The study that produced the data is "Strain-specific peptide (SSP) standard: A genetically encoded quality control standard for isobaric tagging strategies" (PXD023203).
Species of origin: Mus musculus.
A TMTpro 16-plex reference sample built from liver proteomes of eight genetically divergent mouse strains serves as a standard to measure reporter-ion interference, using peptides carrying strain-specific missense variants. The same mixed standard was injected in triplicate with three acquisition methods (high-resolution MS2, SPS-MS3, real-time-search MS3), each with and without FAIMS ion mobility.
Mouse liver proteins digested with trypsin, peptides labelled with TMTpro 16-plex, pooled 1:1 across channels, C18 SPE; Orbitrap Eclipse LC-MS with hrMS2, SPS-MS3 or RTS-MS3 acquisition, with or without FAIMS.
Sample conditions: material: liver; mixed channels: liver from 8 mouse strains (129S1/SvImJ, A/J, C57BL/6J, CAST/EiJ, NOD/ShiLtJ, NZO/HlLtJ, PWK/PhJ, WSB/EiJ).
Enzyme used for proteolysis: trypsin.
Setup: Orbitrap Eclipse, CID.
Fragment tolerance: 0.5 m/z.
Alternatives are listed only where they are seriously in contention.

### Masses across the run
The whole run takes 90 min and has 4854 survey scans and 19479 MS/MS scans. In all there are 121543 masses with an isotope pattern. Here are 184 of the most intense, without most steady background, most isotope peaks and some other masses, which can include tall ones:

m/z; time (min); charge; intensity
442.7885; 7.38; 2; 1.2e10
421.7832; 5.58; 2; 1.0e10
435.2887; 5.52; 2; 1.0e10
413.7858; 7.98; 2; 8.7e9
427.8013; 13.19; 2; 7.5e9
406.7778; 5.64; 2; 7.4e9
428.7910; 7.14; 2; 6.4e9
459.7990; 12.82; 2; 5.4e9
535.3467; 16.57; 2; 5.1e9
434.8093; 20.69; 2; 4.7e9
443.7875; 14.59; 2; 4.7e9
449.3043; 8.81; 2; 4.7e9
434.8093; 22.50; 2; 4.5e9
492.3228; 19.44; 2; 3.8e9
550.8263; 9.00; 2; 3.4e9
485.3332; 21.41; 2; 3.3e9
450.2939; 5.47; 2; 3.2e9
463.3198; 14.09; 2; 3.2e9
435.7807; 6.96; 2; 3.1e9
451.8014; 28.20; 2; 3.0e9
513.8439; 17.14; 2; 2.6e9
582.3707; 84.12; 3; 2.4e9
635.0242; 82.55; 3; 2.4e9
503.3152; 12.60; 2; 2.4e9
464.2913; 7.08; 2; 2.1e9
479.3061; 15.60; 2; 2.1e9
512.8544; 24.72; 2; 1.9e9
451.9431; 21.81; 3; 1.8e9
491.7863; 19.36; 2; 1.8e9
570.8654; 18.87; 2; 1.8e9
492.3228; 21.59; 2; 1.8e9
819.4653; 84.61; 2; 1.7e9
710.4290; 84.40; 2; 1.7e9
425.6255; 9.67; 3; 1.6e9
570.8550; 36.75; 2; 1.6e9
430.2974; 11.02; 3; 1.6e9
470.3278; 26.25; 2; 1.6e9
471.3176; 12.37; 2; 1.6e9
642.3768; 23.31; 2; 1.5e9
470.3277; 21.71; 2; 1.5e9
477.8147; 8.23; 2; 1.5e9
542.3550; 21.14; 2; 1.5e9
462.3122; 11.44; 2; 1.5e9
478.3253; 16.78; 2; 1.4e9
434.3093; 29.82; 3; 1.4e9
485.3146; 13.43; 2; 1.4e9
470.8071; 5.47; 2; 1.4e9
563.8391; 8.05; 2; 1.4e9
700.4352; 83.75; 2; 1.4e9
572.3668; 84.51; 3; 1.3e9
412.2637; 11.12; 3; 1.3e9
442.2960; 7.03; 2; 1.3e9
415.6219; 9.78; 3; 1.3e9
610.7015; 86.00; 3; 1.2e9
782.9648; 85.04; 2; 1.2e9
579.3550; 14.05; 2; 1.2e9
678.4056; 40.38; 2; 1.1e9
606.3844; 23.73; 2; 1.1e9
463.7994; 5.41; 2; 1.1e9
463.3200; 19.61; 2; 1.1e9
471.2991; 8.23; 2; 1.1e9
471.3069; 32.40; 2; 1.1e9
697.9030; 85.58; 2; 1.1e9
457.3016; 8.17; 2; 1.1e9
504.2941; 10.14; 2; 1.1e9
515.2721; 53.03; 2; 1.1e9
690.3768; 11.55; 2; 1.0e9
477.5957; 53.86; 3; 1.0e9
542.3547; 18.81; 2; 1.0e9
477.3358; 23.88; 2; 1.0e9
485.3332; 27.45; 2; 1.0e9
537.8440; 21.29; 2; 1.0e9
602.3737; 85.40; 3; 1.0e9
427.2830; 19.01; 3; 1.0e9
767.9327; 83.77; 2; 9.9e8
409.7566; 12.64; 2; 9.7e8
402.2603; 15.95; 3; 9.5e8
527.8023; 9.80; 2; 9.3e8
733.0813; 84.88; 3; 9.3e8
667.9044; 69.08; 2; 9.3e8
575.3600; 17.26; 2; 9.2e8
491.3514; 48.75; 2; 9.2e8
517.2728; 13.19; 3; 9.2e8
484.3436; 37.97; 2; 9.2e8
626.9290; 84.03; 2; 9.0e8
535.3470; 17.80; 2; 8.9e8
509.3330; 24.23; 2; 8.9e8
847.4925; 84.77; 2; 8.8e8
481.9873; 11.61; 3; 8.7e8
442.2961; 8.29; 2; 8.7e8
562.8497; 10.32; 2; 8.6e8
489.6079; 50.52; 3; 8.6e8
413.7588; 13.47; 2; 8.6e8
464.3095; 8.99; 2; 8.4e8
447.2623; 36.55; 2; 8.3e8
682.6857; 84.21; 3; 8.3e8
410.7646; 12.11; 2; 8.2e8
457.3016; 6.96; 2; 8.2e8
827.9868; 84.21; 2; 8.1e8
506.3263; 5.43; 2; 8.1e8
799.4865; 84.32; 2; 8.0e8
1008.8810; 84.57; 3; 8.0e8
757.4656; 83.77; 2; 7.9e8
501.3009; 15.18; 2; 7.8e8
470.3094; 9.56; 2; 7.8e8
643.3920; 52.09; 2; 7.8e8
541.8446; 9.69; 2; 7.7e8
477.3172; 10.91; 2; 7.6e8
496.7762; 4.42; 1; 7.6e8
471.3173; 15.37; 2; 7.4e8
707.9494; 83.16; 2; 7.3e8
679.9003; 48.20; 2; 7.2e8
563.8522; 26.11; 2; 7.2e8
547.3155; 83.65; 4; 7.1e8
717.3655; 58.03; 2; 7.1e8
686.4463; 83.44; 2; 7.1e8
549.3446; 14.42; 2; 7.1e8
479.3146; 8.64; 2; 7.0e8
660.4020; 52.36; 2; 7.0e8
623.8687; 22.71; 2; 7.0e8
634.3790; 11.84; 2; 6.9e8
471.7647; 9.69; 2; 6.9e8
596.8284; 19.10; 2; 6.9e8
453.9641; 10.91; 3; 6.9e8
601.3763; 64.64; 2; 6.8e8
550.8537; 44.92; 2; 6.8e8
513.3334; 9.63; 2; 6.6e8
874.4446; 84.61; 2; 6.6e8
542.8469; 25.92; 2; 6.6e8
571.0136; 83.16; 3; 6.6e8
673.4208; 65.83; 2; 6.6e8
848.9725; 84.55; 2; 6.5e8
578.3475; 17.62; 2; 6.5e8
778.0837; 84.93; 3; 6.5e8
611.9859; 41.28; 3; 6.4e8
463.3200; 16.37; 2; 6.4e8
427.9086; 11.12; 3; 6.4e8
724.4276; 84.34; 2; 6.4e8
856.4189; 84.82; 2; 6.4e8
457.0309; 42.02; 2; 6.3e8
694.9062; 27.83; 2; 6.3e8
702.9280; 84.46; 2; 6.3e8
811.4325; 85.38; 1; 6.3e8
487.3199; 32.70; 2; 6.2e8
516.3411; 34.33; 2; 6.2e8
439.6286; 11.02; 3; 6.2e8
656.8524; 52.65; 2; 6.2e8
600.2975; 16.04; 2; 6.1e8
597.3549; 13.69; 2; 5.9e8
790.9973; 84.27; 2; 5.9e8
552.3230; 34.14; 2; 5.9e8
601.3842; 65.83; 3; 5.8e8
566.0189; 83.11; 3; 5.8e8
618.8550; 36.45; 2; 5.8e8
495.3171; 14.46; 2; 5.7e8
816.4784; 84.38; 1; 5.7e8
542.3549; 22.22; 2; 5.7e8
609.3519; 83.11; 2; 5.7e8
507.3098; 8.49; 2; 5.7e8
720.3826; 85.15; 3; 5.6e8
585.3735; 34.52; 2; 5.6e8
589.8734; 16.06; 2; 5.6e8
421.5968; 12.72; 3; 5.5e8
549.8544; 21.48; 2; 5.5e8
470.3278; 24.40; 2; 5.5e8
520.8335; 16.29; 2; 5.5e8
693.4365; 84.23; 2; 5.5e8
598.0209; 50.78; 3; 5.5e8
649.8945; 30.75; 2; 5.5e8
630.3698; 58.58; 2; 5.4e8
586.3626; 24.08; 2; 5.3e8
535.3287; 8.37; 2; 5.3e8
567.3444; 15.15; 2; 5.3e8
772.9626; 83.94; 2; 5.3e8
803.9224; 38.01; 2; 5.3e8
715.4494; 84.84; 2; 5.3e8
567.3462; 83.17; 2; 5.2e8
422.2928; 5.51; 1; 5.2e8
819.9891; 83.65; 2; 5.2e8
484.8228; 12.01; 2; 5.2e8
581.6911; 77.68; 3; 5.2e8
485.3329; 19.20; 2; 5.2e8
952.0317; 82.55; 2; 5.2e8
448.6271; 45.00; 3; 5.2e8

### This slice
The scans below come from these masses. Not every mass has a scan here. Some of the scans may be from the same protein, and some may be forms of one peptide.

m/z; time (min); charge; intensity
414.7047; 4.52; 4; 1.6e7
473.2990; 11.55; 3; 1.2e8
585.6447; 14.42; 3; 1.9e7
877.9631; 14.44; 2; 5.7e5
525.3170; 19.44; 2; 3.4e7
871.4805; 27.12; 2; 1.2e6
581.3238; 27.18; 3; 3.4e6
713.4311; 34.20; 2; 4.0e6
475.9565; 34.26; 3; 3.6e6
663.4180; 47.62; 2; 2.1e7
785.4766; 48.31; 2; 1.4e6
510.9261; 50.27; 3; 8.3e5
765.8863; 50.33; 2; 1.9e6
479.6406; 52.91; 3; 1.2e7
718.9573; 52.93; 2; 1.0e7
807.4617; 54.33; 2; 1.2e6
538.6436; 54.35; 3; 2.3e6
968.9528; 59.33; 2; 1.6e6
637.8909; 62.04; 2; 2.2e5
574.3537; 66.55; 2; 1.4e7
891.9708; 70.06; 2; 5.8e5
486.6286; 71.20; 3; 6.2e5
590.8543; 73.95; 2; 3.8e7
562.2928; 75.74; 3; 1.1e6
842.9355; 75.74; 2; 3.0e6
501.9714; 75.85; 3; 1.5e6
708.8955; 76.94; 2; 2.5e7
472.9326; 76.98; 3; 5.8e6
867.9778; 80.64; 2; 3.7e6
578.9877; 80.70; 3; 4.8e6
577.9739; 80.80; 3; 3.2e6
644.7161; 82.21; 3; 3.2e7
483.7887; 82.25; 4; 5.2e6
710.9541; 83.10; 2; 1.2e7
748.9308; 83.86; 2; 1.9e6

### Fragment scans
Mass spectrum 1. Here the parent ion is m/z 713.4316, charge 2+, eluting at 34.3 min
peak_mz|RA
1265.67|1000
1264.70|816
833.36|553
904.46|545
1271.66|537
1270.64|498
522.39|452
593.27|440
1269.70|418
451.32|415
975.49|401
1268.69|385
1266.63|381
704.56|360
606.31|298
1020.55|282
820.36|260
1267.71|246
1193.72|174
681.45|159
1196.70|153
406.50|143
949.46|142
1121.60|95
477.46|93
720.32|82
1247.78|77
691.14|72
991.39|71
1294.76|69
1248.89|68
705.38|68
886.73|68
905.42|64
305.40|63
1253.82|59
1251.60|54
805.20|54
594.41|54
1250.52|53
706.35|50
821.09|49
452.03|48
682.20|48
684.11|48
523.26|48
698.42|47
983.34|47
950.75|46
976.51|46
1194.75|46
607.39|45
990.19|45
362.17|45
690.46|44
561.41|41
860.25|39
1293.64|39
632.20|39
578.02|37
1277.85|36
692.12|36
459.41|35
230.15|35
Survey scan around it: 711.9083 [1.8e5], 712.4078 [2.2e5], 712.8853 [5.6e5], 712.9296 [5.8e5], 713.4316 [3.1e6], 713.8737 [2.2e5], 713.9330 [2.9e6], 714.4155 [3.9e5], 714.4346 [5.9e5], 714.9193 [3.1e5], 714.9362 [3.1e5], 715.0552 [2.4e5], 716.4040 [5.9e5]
Marked peaks: 406.50 -> b1 | 451.32 -> y1 | 459.41 -> b2-H2O | 477.46 -> b2 | 522.39 -> y2 | 523.26 -> y2 M+1 | 593.27 -> y3 | 594.41 -> y3 M+1 | 606.31 -> b3 | 607.39 -> b3 M+1 | 704.56 -> prec-H2O++ | 720.32 -> b4 | 820.36 -> y5 | 833.36 -> b5 | 904.46 -> b6 | 905.42 -> b6 M+1 | 949.46 -> y6 | 975.49 -> b7 | 976.51 -> b7 M+1 | 1020.55 -> y7
Shortlist: {"[TMTpro]-TAENLAAK[TMTpro]": "99%"}
From: 3-ketoacyl-CoA thiolase, mitochondrial (Acaa2, Q8BWT1)

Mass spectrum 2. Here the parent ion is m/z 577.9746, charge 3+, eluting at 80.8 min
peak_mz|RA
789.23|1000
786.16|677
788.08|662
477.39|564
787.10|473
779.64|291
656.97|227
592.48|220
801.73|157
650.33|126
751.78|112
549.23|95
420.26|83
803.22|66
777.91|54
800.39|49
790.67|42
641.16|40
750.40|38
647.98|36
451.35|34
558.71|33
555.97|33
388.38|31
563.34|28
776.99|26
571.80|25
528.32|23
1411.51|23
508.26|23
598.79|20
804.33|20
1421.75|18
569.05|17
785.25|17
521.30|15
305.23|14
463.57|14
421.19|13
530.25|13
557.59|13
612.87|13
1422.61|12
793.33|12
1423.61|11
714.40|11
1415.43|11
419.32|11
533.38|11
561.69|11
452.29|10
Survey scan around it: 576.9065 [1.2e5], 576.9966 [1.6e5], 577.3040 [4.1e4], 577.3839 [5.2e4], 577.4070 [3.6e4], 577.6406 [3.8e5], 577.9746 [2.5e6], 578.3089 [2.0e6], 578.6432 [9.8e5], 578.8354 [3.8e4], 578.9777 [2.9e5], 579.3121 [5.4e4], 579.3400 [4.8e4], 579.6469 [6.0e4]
Marked peaks: 420.26 -> b1 | 421.19 -> b1 M+1 | 451.35 -> y1 | 452.29 -> y1 M+1 | 508.26 -> y2 | 549.23 -> b2 | 592.48 -> y7++ | 647.98 -> y8-H2O++ | 650.33 -> b3 | 656.97 -> y8++
Shortlist: {"[TMTpro]-DETEFYLGK[TMTpro], carrying a sodium ion in place of a proton (+21.982 Da) at an undetermined site": "30%"}
From: Large ribosomal subunit protein eL33 (Rpl35a, O55142), if the peptide is right

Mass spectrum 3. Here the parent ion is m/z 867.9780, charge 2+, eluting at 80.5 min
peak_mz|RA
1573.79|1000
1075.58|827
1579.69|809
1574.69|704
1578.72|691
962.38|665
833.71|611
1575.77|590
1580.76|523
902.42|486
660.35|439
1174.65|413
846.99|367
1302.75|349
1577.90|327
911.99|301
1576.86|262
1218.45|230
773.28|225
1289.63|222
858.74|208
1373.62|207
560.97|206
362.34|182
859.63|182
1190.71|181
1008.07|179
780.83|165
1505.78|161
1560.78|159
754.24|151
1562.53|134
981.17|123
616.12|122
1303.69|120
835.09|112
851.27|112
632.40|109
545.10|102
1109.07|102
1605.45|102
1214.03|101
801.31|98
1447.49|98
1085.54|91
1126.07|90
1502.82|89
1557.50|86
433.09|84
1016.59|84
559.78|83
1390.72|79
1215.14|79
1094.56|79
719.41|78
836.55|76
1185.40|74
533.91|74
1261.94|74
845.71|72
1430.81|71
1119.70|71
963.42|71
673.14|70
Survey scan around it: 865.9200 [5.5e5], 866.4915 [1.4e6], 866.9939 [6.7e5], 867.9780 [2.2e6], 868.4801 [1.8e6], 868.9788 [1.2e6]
Marked peaks: 362.34 -> b1 | 433.09 -> b2 | 545.10 -> y5 | 616.12 -> y6 | 632.40 -> a4 | 660.35 -> b4 | 719.41 -> y7 | 773.28 -> b5 | 833.71 -> y8 | 858.74 -> prec-H2O++ | 902.42 -> b6 | 962.38 -> y9 | 963.42 -> y9 M+1 | 1016.59 -> b7 | 1075.58 -> y10 | 1119.70 -> b8 | 1174.65 -> y11 | 1190.71 -> b9 | 1289.63 -> b10 | 1302.75 -> y12 | 1303.69 -> y12 M+1 | 1373.62 -> y13 or b11-NH3 | 1390.72 -> b11 | 1430.81 -> b12-NH3 | 1447.49 -> b12 | 1560.78 -> b13
Shortlist: {"[TMTpro]-GAQVIENCAVTGIR": "99%"}
From: Sarcosine dehydrogenase, mitochondrial (Sardh, Q99LB7)

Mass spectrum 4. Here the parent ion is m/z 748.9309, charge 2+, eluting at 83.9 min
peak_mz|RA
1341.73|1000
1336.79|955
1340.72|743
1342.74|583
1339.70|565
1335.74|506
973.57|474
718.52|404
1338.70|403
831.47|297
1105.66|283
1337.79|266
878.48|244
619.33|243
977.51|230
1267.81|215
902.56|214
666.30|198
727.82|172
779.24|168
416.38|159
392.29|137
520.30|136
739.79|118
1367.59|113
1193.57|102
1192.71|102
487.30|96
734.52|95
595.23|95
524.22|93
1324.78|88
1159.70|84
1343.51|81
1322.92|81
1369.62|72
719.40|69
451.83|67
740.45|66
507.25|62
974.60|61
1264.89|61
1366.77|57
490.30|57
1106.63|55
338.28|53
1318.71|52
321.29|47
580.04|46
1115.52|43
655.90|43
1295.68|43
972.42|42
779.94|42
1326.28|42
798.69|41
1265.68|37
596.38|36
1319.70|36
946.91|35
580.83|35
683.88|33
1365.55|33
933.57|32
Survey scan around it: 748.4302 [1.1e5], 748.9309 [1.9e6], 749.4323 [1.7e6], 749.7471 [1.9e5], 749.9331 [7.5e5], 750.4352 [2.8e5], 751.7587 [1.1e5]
Marked peaks: 338.28 -> y2 | 392.29 -> b1 | 507.25 -> y3-NH3 | 520.30 -> b2 | 524.22 -> y3 | 595.23 -> y4 | 596.38 -> y4 M+1 | 619.33 -> b3 | 666.30 -> y5 | 718.52 -> b4 | 719.40 -> b4 M+1 | 739.79 -> prec-H2O++ | 831.47 -> b5 | 878.48 -> y7 | 902.56 -> b6 | 973.57 -> b7 | 974.60 -> b7 M+1 | 977.51 -> y8 | 1105.66 -> y9 | 1106.63 -> y9 M+1 | 1159.70 -> b8
Shortlist: {"[TMTpro]-SQVVIAAWYR": "99%"}
From: Unconventional myosin-Ib (Myo1b, P46735)

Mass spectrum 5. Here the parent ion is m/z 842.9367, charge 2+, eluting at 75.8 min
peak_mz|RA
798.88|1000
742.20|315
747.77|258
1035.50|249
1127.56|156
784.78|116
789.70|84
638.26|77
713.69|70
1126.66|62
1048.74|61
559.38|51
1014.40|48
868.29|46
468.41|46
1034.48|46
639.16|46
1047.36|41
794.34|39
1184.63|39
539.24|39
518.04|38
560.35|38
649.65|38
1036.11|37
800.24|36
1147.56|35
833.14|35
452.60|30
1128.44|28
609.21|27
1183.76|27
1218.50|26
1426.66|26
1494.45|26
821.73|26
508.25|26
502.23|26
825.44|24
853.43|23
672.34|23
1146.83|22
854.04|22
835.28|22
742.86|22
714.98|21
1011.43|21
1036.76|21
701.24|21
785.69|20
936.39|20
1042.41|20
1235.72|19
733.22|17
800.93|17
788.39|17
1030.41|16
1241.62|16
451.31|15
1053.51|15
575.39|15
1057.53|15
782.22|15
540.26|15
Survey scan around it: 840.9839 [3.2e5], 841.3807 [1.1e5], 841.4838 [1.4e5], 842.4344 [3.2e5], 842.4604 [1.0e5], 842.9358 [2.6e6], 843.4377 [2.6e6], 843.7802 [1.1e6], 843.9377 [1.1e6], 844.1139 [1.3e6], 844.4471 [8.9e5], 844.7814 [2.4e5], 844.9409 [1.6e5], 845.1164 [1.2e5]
Marked peaks: 468.41 -> b1 | 502.23 -> y6 | 539.24 -> b2 | 540.26 -> b2 M+1 | 559.38 -> y7 | 638.26 -> b3 | 672.34 -> y8 | 825.44 -> a6 | 853.43 -> b6 | 1047.36 -> y12 | 1126.66 -> b8 | 1183.76 -> b9
Shortlist: {"[TMTpro]-YAVGSAC[Carbamidomethyl]IGGGQGIA": "90%"}
From: 3-ketoacyl-CoA thiolase, mitochondrial (Acaa2, Q8BWT1)

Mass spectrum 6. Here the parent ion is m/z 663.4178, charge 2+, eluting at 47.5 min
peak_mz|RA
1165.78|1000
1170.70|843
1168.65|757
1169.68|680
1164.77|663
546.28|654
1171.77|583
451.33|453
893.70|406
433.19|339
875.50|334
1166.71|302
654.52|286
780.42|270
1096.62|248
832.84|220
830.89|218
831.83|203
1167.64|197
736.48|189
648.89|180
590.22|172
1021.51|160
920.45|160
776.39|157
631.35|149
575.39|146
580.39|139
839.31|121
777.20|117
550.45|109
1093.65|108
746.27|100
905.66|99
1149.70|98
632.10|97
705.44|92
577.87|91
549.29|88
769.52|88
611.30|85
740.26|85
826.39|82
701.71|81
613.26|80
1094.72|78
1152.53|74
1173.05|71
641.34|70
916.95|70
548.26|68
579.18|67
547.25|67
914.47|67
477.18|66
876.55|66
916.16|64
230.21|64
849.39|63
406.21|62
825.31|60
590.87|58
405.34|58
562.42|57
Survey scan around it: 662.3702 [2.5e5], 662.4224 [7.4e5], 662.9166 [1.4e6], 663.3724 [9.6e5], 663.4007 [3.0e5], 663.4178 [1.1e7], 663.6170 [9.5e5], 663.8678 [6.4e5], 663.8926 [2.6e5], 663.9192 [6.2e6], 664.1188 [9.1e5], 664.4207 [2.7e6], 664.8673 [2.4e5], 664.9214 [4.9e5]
Marked peaks: 406.21 -> b1 | 433.19 -> y1-H2O | 451.33 -> y1 | 477.18 -> b2 | 550.45 -> y2 | 562.42 -> a3 | 590.22 -> b3 | 654.52 -> prec-H2O++ | 736.48 -> y4 | 776.39 -> b5 | 849.39 -> y5 | 875.50 -> b6 | 876.55 -> b6 M+1 | 920.45 -> y6
Shortlist: {"[TMTpro]-TALGEVK[TMTpro]": "90%"}
From: 2-oxo-4-hydroxy-4-carboxy-5-ureidoimidazoline decarboxylase (Urad, Q283N4)

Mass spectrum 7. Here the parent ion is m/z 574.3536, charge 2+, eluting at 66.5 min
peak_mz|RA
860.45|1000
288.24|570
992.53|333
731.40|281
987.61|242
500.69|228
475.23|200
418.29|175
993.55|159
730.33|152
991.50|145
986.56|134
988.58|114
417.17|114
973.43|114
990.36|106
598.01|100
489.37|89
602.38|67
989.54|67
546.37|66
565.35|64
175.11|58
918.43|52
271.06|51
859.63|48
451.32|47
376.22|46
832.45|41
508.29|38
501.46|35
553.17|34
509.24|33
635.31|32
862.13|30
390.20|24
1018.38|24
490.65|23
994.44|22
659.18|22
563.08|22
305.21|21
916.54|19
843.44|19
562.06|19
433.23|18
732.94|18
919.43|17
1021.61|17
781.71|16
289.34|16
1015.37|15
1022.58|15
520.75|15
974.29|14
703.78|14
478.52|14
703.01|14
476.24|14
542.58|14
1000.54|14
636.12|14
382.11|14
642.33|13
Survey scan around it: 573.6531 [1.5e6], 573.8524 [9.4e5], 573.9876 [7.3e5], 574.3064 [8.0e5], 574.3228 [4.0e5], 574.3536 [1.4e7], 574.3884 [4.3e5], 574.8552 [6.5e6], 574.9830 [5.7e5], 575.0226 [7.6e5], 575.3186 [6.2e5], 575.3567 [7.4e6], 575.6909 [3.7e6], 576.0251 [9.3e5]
Marked peaks: 175.11 -> y1 | 271.06 -> y2-NH3 | 288.24 -> y2 | 390.20 -> a1 | 417.17 -> y3 | 418.29 -> b1 | 489.37 -> b2 | 546.37 -> y4 | 565.35 -> prec-H2O++ | 602.38 -> b3 | 730.33 -> y6 | 731.40 -> b4 | 832.45 -> a5 | 860.45 -> b5 | 973.43 -> b6 | 974.29 -> b6 M+1
Shortlist: {"[TMTpro]-IAIEEIR": "98%"}
From: Acyl-CoA dehydrogenase family member 11 (Acad11, Q80XL6) (or a close relative)

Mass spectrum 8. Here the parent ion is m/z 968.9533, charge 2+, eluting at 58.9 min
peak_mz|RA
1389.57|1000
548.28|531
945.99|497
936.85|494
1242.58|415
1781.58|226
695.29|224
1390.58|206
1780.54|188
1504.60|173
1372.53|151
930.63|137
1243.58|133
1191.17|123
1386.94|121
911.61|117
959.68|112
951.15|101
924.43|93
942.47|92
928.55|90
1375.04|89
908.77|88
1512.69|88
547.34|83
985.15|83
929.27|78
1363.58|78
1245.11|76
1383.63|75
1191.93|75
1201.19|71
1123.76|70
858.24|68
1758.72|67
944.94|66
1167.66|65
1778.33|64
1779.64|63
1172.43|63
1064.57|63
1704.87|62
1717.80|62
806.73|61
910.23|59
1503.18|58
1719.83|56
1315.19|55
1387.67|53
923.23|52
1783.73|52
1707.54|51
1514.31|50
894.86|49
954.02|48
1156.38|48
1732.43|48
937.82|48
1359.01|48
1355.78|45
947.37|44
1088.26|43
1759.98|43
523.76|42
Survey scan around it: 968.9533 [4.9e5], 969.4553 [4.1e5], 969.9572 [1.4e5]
Marked peaks: 548.28 -> b2 | 695.29 -> b3 or y12++ | 942.47 -> y8-H2O | 1064.57 -> b7 | 1242.58 -> y11 | 1243.58 -> y11 M+1 | 1372.53 -> y12-NH3 | 1383.63 -> b10 | 1389.57 -> y12 | 1390.58 -> y12 M+1 | 1504.60 -> y13 | 1512.69 -> b11
Shortlist: {"[TMTpro]-QDFPGQSS[Formyl]GFEYSR": "65%", "[TMTpro]-QDFPGQSSGFEYS[Formyl]R": "10%", "[TMTpro]-QDFPGQS[Formyl]SGFEYSR": "10%"}
From: Cystathionine gamma-lyase (Cth, Q8VCN5)

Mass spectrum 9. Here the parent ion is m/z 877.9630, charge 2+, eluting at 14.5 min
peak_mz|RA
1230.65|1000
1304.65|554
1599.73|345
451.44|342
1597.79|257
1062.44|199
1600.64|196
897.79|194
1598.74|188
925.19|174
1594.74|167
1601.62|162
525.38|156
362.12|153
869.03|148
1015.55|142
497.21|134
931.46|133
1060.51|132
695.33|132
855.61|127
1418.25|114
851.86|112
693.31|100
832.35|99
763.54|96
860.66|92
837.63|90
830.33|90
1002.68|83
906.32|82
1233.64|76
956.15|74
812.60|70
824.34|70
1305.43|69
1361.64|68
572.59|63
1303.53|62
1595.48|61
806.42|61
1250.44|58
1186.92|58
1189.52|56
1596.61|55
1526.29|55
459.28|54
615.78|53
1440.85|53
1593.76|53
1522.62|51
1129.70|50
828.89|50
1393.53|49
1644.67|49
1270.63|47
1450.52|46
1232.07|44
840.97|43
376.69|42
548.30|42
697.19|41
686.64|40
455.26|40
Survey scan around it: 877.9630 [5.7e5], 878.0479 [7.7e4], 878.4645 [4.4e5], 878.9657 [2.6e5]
Marked peaks: 362.12 -> b1 | 451.44 -> y1 | 497.21 -> a2 | 525.38 -> b2 | 548.30 -> y2-H2O | 615.78 -> y8++ | 693.31 -> b4 | 695.33 -> y3 | 806.42 -> y4-H2O | 812.60 -> b5-H2O | 824.34 -> y4 | 830.33 -> b5 | 869.03 -> prec-H2O++ | 925.19 -> y5 | 931.46 -> b6 | 1060.51 -> b7 | 1062.44 -> y6 | 1189.52 -> b8 | 1230.65 -> y8 | 1304.65 -> b9 | 1393.53 -> y9
Shortlist: {"[TMTpro]-GYPAHTEEDK[TMTpro]": "99%"}
From: Regulator of microtubule dynamics protein 1 (Rmdn1, Q9DCV4)

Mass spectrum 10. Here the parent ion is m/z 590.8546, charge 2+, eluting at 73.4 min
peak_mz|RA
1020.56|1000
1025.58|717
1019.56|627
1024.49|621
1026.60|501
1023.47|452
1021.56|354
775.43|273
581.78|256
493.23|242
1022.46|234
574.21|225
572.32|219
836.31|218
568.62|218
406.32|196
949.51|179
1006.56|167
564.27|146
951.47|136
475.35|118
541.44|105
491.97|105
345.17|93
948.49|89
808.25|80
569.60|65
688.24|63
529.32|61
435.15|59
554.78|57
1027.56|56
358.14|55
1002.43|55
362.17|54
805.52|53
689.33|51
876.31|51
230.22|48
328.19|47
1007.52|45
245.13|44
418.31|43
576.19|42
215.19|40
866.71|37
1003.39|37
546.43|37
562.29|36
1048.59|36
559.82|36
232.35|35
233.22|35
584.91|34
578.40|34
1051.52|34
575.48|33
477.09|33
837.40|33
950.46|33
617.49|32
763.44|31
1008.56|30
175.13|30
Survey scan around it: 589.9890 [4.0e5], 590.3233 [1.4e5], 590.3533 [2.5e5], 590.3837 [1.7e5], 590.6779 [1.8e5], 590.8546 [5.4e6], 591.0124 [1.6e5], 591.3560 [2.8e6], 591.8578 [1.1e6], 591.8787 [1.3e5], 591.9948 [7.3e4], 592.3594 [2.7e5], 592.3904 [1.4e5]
Marked peaks: 175.13 -> y1 | 328.19 -> y3-NH3 | 345.17 -> y3 | 406.32 -> b1 | 475.35 -> b2-H2O or y4-NH3 | 493.23 -> b2 | 564.27 -> a3 | 572.32 -> y5-NH3 | 574.21 -> b3-H2O | 581.78 -> prec-H2O++ | 689.33 -> b4 | 775.43 -> y7 | 836.31 -> b5 | 837.40 -> b5 M+1 | 949.51 -> b6 | 950.46 -> b6 M+1 | 1006.56 -> b7 | 1007.52 -> b7 M+1
Shortlist: {"[TMTpro]-TSVPFLGR": "99%"}
From: Sarcosine dehydrogenase, mitochondrial (Sardh, Q99LB7)

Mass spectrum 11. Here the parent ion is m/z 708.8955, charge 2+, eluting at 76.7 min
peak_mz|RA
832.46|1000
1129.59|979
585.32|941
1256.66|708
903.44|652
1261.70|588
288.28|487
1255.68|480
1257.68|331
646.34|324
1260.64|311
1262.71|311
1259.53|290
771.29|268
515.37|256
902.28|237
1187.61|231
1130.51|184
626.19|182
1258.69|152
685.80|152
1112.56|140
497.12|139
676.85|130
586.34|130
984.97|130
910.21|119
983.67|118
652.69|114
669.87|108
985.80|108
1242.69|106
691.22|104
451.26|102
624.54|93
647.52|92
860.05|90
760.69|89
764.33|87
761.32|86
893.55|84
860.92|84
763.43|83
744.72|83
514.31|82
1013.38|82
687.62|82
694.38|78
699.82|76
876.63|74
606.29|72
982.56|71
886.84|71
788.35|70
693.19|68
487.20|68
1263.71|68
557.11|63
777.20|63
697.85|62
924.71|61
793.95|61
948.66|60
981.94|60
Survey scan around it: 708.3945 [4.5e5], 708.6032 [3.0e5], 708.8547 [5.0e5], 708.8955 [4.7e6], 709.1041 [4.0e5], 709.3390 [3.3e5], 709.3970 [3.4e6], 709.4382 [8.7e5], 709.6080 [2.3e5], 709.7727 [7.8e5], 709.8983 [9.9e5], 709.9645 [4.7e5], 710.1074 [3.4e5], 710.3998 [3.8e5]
Marked peaks: 288.28 -> y2 | 487.20 -> a2 | 514.31 -> y4 | 515.37 -> b2 | 585.32 -> y5 | 586.34 -> y5 M+1 | 646.34 -> b3 | 647.52 -> b3 M+1 | 699.82 -> prec-H2O++ | 771.29 -> y7 | 832.46 -> b5 | 902.28 -> y8 | 903.44 -> b6 | 982.56 -> b7-H2O | 1129.59 -> b8 | 1130.51 -> b8 M+1 | 1242.69 -> b9
Shortlist: {"[TMTpro]-PLMGEAPELR": "99%"}
From: Sarcosine dehydrogenase, mitochondrial (Sardh, Q99LB7)

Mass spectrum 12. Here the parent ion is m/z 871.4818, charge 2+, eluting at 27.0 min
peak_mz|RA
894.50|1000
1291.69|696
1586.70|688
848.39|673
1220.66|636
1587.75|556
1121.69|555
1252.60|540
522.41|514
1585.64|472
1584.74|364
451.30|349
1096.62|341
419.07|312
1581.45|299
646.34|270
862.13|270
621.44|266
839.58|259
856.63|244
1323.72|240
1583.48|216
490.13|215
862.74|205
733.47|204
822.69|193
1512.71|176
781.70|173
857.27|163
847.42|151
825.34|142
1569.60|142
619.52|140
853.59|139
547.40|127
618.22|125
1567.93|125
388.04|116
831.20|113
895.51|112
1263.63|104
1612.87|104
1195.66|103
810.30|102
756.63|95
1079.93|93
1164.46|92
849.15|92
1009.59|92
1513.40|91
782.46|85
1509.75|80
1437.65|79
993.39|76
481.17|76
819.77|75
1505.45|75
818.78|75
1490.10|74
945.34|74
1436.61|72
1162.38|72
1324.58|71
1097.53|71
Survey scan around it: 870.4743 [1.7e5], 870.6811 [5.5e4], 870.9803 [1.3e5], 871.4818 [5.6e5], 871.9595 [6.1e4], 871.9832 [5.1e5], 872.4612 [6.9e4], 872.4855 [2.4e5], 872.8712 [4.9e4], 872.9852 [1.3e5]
Marked peaks: 419.07 -> b1 | 451.30 -> y1 | 522.41 -> y2 | 547.40 -> b3 | 621.44 -> y3 | 646.34 -> b4 | 733.47 -> b5 | 848.39 -> b6 | 862.74 -> prec-H2O++ | 894.50 -> y6 | 895.51 -> y6 M+1 | 1009.59 -> y7 | 1096.62 -> y8 | 1097.53 -> y8 M+1 | 1121.69 -> b9 | 1195.66 -> y9 | 1220.66 -> b10 | 1252.60 -> y10 | 1263.63 -> a11 | 1291.69 -> b11 | 1323.72 -> y11 | 1324.58 -> y11 M+1
Shortlist: {"[TMTpro]-NAGVSDGSEVAK[TMTpro]": "99%"}
From: Adenosine 5'-monophosphoramidase HINT2 (Hint2, Q9D0S9)

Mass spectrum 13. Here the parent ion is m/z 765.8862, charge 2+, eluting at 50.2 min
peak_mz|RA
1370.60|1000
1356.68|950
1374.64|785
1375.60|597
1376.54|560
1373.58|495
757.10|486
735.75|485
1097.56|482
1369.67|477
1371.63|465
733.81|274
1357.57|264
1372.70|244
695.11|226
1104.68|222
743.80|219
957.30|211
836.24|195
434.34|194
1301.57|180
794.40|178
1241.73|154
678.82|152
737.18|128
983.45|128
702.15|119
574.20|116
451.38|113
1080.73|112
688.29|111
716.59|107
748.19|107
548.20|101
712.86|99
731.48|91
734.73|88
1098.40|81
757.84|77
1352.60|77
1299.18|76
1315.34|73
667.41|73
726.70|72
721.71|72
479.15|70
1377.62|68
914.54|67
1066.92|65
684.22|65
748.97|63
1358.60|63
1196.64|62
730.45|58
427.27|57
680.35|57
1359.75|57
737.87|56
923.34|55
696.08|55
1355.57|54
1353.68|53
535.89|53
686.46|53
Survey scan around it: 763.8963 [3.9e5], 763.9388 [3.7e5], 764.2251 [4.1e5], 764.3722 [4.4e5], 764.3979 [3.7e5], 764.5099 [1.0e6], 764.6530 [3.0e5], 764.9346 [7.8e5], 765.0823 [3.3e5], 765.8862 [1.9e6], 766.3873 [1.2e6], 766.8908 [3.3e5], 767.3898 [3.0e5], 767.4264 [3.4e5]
Marked peaks: 427.27 -> y3 | 434.34 -> b1 | 548.20 -> b2 | 574.20 -> y4 | 667.41 -> a3 | 678.82 -> b8++ | 737.18 -> y5 | 757.10 -> prec-H2O++ | 794.40 -> b4 | 836.24 -> y6 | 957.30 -> b5 | 983.45 -> y7 | 1097.56 -> y8 | 1098.40 -> y8 M+1 | 1104.68 -> b6 | 1241.73 -> b7 | 1356.68 -> b8 | 1357.57 -> b8 M+1
Shortlist: {"[TMTpro]-ENFVYFHDR": "99%"}
From: Long-chain fatty acid transport protein 2 (Slc27a2, O35488)

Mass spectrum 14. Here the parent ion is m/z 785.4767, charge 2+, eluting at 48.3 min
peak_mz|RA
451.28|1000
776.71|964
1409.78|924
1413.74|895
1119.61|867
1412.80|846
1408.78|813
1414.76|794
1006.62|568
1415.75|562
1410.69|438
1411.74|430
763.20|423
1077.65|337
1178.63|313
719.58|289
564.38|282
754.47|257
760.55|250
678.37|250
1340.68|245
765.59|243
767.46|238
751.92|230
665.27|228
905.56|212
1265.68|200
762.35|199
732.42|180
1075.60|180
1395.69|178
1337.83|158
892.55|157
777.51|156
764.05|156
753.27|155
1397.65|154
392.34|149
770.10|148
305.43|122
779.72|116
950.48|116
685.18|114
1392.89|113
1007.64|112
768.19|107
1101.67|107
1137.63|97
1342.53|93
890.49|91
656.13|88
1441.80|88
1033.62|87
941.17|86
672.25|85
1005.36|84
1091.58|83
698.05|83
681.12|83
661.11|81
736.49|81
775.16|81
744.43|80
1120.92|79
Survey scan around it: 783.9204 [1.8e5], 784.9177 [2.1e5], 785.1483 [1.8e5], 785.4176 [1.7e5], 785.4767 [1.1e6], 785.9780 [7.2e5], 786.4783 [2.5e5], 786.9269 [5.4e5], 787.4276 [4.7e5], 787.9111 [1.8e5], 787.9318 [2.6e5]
Marked peaks: 392.34 -> b1 | 451.28 -> y1 | 564.38 -> y2 or b3 | 665.27 -> b4 | 678.37 -> y3 | 776.71 -> prec-H2O++ | 892.55 -> b6 | 905.56 -> y5 | 1006.62 -> y6 | 1007.64 -> y6 M+1 | 1077.65 -> y7 | 1091.58 -> a8 | 1101.67 -> b8-H2O | 1119.61 -> b8 | 1178.63 -> y8
Shortlist: {"[TMTpro]-STATINNIK[TMTpro]": "99%"}
From: Fibronectin (Fn1, P11276)

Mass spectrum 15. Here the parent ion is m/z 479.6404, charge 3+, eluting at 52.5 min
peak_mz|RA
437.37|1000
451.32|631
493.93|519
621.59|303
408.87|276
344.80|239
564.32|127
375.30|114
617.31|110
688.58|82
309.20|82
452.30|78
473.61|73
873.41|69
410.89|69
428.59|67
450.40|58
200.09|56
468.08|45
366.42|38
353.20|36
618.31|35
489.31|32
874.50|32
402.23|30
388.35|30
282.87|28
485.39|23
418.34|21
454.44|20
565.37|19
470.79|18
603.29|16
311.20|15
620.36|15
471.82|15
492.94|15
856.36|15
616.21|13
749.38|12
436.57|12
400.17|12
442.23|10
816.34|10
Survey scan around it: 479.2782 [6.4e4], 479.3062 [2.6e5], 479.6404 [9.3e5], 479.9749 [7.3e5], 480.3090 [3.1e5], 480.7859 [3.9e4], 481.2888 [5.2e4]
Marked peaks: 282.87 -> y2++ | 309.20 -> b3++ | 344.80 -> b4++ | 375.30 -> y4++ | 408.87 -> b5++ | 410.89 -> y5++ | 418.34 -> b1 | 437.37 -> b6++ | 451.32 -> y1 | 452.30 -> y1 M+1 | 489.31 -> b2 | 493.93 -> b7++ | 564.32 -> y2 | 565.37 -> y2 M+1 | 617.31 -> b3 | 618.31 -> b3 M+1 | 621.59 -> y3 | 688.58 -> b4 | 873.41 -> b6 | 874.50 -> b6 M+1
Shortlist: {"[TMTpro]-IAQAQGLK[TMTpro]": "99%"}
From: Adenosine 5'-monophosphoramidase HINT2 (Hint2, Q9D0S9)

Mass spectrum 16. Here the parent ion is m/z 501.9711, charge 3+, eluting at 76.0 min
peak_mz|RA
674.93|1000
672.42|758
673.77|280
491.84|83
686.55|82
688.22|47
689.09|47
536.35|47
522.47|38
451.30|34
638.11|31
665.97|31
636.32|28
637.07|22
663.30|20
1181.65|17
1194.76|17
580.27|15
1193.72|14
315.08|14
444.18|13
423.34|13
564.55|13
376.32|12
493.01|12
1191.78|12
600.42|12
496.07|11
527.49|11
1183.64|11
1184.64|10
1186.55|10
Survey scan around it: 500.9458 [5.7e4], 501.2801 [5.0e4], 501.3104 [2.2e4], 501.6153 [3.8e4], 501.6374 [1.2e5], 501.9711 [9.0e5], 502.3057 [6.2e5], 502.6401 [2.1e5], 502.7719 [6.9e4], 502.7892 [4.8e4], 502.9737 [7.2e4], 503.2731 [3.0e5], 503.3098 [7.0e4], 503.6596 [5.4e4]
Marked peaks: 451.30 -> y1 | 491.84 -> b7++ | 522.47 -> y2 | 673.77 -> y3
Shortlist: {"[TMTpro]-ASIAALEAK[TMTpro] with a sodium ion in place of a proton (+21.982 Da); the site is not settled": "35%"}
From: Myosin-9 (Myh9, Q8VDD5), if the peptide is right

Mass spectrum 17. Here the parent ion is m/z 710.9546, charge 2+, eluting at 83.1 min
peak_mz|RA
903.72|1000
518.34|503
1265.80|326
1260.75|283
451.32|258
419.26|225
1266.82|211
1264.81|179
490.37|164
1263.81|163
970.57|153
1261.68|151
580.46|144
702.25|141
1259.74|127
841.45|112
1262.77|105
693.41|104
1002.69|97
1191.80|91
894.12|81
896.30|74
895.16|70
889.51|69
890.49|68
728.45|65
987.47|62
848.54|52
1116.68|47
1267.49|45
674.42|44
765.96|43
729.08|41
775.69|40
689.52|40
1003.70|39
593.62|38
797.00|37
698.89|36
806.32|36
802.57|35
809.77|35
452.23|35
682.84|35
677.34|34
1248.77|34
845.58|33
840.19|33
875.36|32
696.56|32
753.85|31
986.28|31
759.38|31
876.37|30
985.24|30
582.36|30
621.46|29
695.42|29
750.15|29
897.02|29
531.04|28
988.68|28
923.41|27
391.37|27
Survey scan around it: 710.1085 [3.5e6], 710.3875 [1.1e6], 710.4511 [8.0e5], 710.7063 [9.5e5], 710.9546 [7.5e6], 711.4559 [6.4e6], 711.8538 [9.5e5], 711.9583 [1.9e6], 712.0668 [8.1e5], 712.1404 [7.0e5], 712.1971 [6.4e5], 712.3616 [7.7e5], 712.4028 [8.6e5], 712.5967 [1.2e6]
Marked peaks: 391.37 -> a1 | 419.26 -> b1 | 451.32 -> y1 | 452.23 -> y1 M+1 | 490.37 -> a2 | 518.34 -> b2 | 580.46 -> y2 | 693.41 -> y3 | 702.25 -> prec-H2O++ | 728.45 -> b4 | 841.45 -> b5 | 903.72 -> y5 | 970.57 -> b6 | 1002.69 -> y6 | 1003.70 -> y6 M+1
Shortlist: {"[TMTpro]-NVPLLEK[TMTpro]": "99%"}
From: Hydroxylysine kinase (Hykk, Q5U5V2)

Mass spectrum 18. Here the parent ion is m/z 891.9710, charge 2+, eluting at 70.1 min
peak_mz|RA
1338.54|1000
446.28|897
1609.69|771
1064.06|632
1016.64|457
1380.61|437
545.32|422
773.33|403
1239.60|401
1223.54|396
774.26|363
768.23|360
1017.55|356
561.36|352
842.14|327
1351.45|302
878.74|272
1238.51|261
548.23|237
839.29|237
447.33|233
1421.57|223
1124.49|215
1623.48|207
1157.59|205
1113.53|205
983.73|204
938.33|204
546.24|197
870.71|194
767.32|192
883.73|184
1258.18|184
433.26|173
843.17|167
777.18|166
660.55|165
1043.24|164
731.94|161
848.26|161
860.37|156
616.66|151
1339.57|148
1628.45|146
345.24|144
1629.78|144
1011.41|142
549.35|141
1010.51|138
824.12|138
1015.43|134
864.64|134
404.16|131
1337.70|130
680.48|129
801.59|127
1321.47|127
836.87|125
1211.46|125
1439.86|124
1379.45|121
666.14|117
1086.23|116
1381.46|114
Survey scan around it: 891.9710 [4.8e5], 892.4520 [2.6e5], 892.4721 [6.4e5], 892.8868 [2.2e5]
Against scan 3, this peptide measures about 47.99 Da heavier. The peaks in common include that scan's b2, b4, b5, b7 and y5. Shifted by that mass: that scan's b9 to 1238.51, b10 to 1337.70, y7 to 767.32, y9 to 1010.51.
Marked peaks: 345.24 -> y3 | 433.26 -> b2 | 446.28 -> y4 | 447.33 -> y4 M+1 | 545.32 -> y5 | 546.24 -> y5 M+1 | 561.36 -> b3 | 660.55 -> b4 | 767.32 -> y7 | 773.33 -> b5 | 1010.51 -> y9 | 1016.64 -> b7 | 1017.55 -> b7 M+1 | 1238.51 -> b9 | 1337.70 -> b10 | 1421.57 -> y13
Shortlist: {"[TMTpro]-GAQVIENC[Trioxidation]AVTGIR": "90%"}
From: Sarcosine dehydrogenase, mitochondrial (Sardh, Q99LB7)

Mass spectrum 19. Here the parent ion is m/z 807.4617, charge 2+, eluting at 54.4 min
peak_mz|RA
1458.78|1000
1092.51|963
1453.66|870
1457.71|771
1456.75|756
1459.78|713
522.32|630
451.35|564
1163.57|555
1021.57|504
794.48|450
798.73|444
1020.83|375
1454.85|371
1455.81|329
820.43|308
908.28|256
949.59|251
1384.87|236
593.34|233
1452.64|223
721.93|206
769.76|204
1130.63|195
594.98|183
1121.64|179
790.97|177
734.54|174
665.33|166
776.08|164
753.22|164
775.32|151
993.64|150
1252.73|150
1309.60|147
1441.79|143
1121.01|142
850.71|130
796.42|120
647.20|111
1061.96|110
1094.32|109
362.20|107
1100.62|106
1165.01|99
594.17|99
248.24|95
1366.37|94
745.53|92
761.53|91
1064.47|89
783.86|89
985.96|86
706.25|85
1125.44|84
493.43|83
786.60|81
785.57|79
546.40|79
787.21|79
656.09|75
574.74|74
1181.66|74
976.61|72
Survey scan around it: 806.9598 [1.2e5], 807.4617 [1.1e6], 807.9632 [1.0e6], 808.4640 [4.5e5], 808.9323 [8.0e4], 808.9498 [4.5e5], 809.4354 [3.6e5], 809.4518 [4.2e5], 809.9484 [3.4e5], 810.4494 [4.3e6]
Compared with scan 1, the neutral mass is about 188.06 Da heavier. Recurring here: scan 1's y1, y2, y3, y5, y6 and y7. Shifted by that mass: that scan's b2 to 665.33 (b4 here), b3 to 794.48 (b5 here), b4 to 908.28 (b6 here), b5 to 1021.57 (b7 here), b6 to 1092.51 (b8 here).
Marked peaks: 362.20 -> b1 | 451.35 -> y1 | 493.43 -> b2 | 522.32 -> y2 | 593.34 -> y3 | 647.20 -> b4-H2O | 665.33 -> b4 | 706.25 -> y4 | 794.48 -> b5 | 798.73 -> prec-H2O++ | 820.43 -> y5 | 908.28 -> b6 | 949.59 -> y6 | 1020.83 -> y7 | 1021.57 -> b7 | 1092.51 -> b8 | 1121.64 -> y8 | 1163.57 -> b9 | 1252.73 -> y9
Shortlist: {"[TMTpro]-GMTAENLAAK[TMTpro]": "99%"}
From: 3-ketoacyl-CoA thiolase, mitochondrial (Acaa2, Q8BWT1)

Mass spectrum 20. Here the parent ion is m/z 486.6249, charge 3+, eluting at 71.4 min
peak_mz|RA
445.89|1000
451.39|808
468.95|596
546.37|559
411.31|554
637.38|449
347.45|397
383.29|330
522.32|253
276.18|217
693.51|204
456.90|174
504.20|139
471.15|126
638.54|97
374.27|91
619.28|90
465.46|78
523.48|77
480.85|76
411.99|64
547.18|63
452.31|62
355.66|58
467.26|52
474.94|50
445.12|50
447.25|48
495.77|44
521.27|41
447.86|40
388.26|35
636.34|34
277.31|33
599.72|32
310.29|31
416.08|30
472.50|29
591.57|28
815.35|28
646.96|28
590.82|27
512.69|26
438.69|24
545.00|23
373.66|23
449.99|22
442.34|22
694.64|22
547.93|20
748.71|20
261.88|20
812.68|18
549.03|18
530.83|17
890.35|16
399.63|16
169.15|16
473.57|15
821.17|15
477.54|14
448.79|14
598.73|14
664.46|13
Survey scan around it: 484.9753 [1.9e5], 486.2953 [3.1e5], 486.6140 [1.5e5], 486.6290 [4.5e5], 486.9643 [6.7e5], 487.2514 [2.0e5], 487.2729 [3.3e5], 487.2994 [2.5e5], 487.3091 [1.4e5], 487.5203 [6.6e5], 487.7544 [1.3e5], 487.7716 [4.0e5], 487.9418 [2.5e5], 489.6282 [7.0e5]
Marked peaks: 347.45 -> y4++ | 374.27 -> b4-H2O++ | 383.29 -> b4++ | 451.39 -> y1 | 452.31 -> y1 M+1 | 468.95 -> b6++ | 504.20 -> b7++ | 522.32 -> y2 | 523.48 -> y2 M+1 | 619.28 -> y3-NH3 | 636.34 -> y3 | 693.51 -> y4 | 694.64 -> y4 M+1
Shortlist: {"[TMTpro]-LEAFGNAK[TMTpro]": "99%"}
From: Myosin-9 (Myh9, Q8VDD5) (or a close relative)

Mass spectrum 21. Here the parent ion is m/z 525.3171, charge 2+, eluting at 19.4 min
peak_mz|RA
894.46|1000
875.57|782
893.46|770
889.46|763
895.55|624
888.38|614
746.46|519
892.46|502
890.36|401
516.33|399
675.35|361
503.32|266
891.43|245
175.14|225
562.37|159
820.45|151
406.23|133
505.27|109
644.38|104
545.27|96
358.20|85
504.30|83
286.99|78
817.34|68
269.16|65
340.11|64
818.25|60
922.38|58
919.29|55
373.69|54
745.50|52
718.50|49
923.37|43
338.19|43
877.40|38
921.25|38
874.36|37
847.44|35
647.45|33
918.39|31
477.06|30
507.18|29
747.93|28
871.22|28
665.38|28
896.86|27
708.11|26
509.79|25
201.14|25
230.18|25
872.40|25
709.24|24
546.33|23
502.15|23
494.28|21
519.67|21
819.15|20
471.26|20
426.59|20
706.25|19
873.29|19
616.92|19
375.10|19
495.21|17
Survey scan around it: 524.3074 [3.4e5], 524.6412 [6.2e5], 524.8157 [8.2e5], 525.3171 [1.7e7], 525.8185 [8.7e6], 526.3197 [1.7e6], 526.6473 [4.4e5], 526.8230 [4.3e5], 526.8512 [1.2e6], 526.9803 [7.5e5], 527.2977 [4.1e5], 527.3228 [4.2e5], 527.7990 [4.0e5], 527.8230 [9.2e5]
Marked peaks: 175.14 -> y1 | 358.20 -> y3-NH3 | 375.10 -> y3 | 406.23 -> b1 | 471.26 -> y4-NH3 | 505.27 -> b2 | 516.33 -> prec-H2O++ | 545.27 -> y5 | 546.33 -> y5 M+1 | 562.37 -> b3 | 644.38 -> y6 | 647.45 -> a4 | 675.35 -> b4 | 718.50 -> a5 | 746.46 -> b5 | 875.57 -> b6
Shortlist: {"[TMTpro]-TVGLAER": "95%"}
From: Acyl-CoA dehydrogenase family member 11 (Acad11, Q80XL6)

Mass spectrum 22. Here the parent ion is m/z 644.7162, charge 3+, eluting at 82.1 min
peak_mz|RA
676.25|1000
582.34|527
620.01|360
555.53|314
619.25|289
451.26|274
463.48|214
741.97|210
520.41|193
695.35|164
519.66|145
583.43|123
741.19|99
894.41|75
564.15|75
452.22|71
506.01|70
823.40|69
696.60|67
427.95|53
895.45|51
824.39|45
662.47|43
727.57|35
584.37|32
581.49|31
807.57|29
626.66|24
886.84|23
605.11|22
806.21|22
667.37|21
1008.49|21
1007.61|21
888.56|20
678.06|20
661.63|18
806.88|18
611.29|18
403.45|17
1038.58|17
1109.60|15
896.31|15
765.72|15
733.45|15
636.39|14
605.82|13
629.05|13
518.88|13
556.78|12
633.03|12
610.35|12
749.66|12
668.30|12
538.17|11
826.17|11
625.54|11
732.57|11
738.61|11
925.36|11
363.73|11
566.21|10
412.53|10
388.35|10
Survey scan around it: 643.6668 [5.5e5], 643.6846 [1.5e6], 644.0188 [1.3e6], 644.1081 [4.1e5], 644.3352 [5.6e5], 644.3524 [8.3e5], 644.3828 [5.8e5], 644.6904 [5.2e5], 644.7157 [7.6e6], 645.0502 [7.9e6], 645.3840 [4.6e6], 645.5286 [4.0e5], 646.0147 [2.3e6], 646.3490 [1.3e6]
Marked peaks: 451.26 -> y1 | 452.22 -> y1 M+1 | 463.48 -> b6++ | 519.66 -> b7++ | 555.53 -> b8++ | 582.34 -> y2 | 583.43 -> y2 M+1 | 619.25 -> b9++ | 676.25 -> b10++ | 695.35 -> y3 | 741.19 -> b11++ | 823.40 -> y4 | 824.39 -> y4 M+1 | 894.41 -> y5 | 895.45 -> y5 M+1 | 1007.61 -> y6
Shortlist: {"[TMTpro]-VHANQAIAQLMK[TMTpro]": "99%"}
From: Bile acid-CoA:amino acid N-acyltransferase (Baat, Q91X34)

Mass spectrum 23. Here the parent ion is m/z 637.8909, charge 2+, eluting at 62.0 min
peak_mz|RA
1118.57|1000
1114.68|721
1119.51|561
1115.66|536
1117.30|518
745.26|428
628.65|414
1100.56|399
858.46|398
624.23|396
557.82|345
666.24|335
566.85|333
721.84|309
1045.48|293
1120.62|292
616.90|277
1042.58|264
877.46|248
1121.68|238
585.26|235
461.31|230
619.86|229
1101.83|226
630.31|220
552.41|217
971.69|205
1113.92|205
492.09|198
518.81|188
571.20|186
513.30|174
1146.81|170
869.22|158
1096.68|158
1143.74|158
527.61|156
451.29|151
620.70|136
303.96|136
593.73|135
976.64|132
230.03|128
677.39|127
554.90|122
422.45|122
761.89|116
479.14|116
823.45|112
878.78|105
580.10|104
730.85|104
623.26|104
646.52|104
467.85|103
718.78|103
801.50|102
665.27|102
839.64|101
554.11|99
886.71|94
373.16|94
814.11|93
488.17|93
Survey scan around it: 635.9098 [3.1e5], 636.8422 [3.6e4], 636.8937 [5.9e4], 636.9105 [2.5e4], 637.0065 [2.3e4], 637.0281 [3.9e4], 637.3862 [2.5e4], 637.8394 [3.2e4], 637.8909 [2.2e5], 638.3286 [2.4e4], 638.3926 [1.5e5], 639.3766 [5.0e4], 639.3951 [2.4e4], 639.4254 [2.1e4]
Marked peaks: 303.96 -> y2 | 461.31 -> b2 | 513.30 -> y4-NH3 | 628.65 -> prec-H2O++ | 745.26 -> b6 | 858.46 -> b7 | 971.69 -> b8 | 1100.56 -> b9
Shortlist: {"[TMTpro]-GVGGAVLLER": "99%"}
From: Sarcosine dehydrogenase, mitochondrial (Sardh, Q99LB7)

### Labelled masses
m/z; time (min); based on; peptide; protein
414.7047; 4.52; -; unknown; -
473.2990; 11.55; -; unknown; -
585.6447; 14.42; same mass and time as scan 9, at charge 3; [TMTpro]-GYPAHTEEDK[TMTpro]; Rmdn1
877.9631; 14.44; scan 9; [TMTpro]-GYPAHTEEDK[TMTpro]; Rmdn1
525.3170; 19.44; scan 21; [TMTpro]-TVGLAER; Acad11
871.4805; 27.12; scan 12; [TMTpro]-NAGVSDGSEVAK[TMTpro]; Hint2
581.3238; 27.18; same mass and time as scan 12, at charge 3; [TMTpro]-NAGVSDGSEVAK[TMTpro]; Hint2
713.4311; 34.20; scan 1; [TMTpro]-TAENLAAK[TMTpro]; Acaa2
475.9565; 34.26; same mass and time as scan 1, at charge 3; [TMTpro]-TAENLAAK[TMTpro]; Acaa2
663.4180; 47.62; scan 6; [TMTpro]-TALGEVK[TMTpro]; Urad
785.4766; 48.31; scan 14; [TMTpro]-STATINNIK[TMTpro]; Fn1
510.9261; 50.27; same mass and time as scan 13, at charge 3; [TMTpro]-ENFVYFHDR; Slc27a2
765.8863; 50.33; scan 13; [TMTpro]-ENFVYFHDR; Slc27a2
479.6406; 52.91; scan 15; [TMTpro]-IAQAQGLK[TMTpro]; Hint2
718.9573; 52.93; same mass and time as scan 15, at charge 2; [TMTpro]-IAQAQGLK[TMTpro]; Hint2
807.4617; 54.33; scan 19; [TMTpro]-GMTAENLAAK[TMTpro]; Acaa2
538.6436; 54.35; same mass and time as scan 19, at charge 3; [TMTpro]-GMTAENLAAK[TMTpro]; Acaa2
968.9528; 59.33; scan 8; [TMTpro]-QDFPGQSS[Formyl]GFEYSR (site uncertain); Cth
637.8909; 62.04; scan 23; [TMTpro]-GVGGAVLLER; Sardh
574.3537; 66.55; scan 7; [TMTpro]-IAIEEIR; Acad11 (or a close relative)
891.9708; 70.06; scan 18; [TMTpro]-GAQVIENC[Trioxidation]AVTGIR; Sardh
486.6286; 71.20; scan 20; [TMTpro]-LEAFGNAK[TMTpro]; Myh9 (or a close relative)
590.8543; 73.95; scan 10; [TMTpro]-TSVPFLGR; Sardh
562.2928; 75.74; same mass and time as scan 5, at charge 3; [TMTpro]-YAVGSAC[Carbamidomethyl]IGGGQGIA; Acaa2
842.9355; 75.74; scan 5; [TMTpro]-YAVGSAC[Carbamidomethyl]IGGGQGIA; Acaa2
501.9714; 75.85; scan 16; [TMTpro]-ASIAALEAK[TMTpro] and a sodium ion in place of a proton (+21.982 Da), position not fixed by the fragments (only a guess); Myh9, if the peptide is right
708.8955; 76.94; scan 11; [TMTpro]-PLMGEAPELR; Sardh
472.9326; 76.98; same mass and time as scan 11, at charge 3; [TMTpro]-PLMGEAPELR; Sardh
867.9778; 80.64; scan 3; [TMTpro]-GAQVIENCAVTGIR; Sardh
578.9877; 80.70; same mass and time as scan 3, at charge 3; [TMTpro]-GAQVIENCAVTGIR; Sardh
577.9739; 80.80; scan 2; [TMTpro]-DETEFYLGK[TMTpro], carrying a sodium ion in place of a proton (+21.982 Da) at an undetermined site (only a guess); Rpl35a, if the peptide is right
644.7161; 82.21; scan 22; [TMTpro]-VHANQAIAQLMK[TMTpro]; Baat
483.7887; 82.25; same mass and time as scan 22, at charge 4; [TMTpro]-VHANQAIAQLMK[TMTpro]; Baat
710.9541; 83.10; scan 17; [TMTpro]-NVPLLEK[TMTpro]; Hykk
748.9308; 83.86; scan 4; [TMTpro]-SQVVIAAWYR; Myo1b

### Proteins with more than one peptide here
- Scans 1, 5 and 19: 3 peptides of 3-ketoacyl-CoA thiolase, mitochondrial (Acaa2, Q8BWT1). These scans cover residues 162-171 and 376-390 of its 397 residues.
- Scans 3, 10, 11, 18 and 23: 4 peptides of Sarcosine dehydrogenase, mitochondrial (Sardh, Q99LB7). These scans cover residues 90-99, 229-242, 393-402 and 804-811 of its 919 residues.
- Scans 7 and 21: 2 peptides of Acyl-CoA dehydrogenase family member 11 (Acad11, Q80XL6). These scans cover residues 638-644 and 678-684 of its 779 residues. 1 of the peptides could also come from a close relative.
- Scans 12 and 15: 2 peptides of Adenosine 5'-monophosphoramidase HINT2 (Hint2, Q9D0S9). These scans cover residues 31-42 and 121-128 of its 163 residues.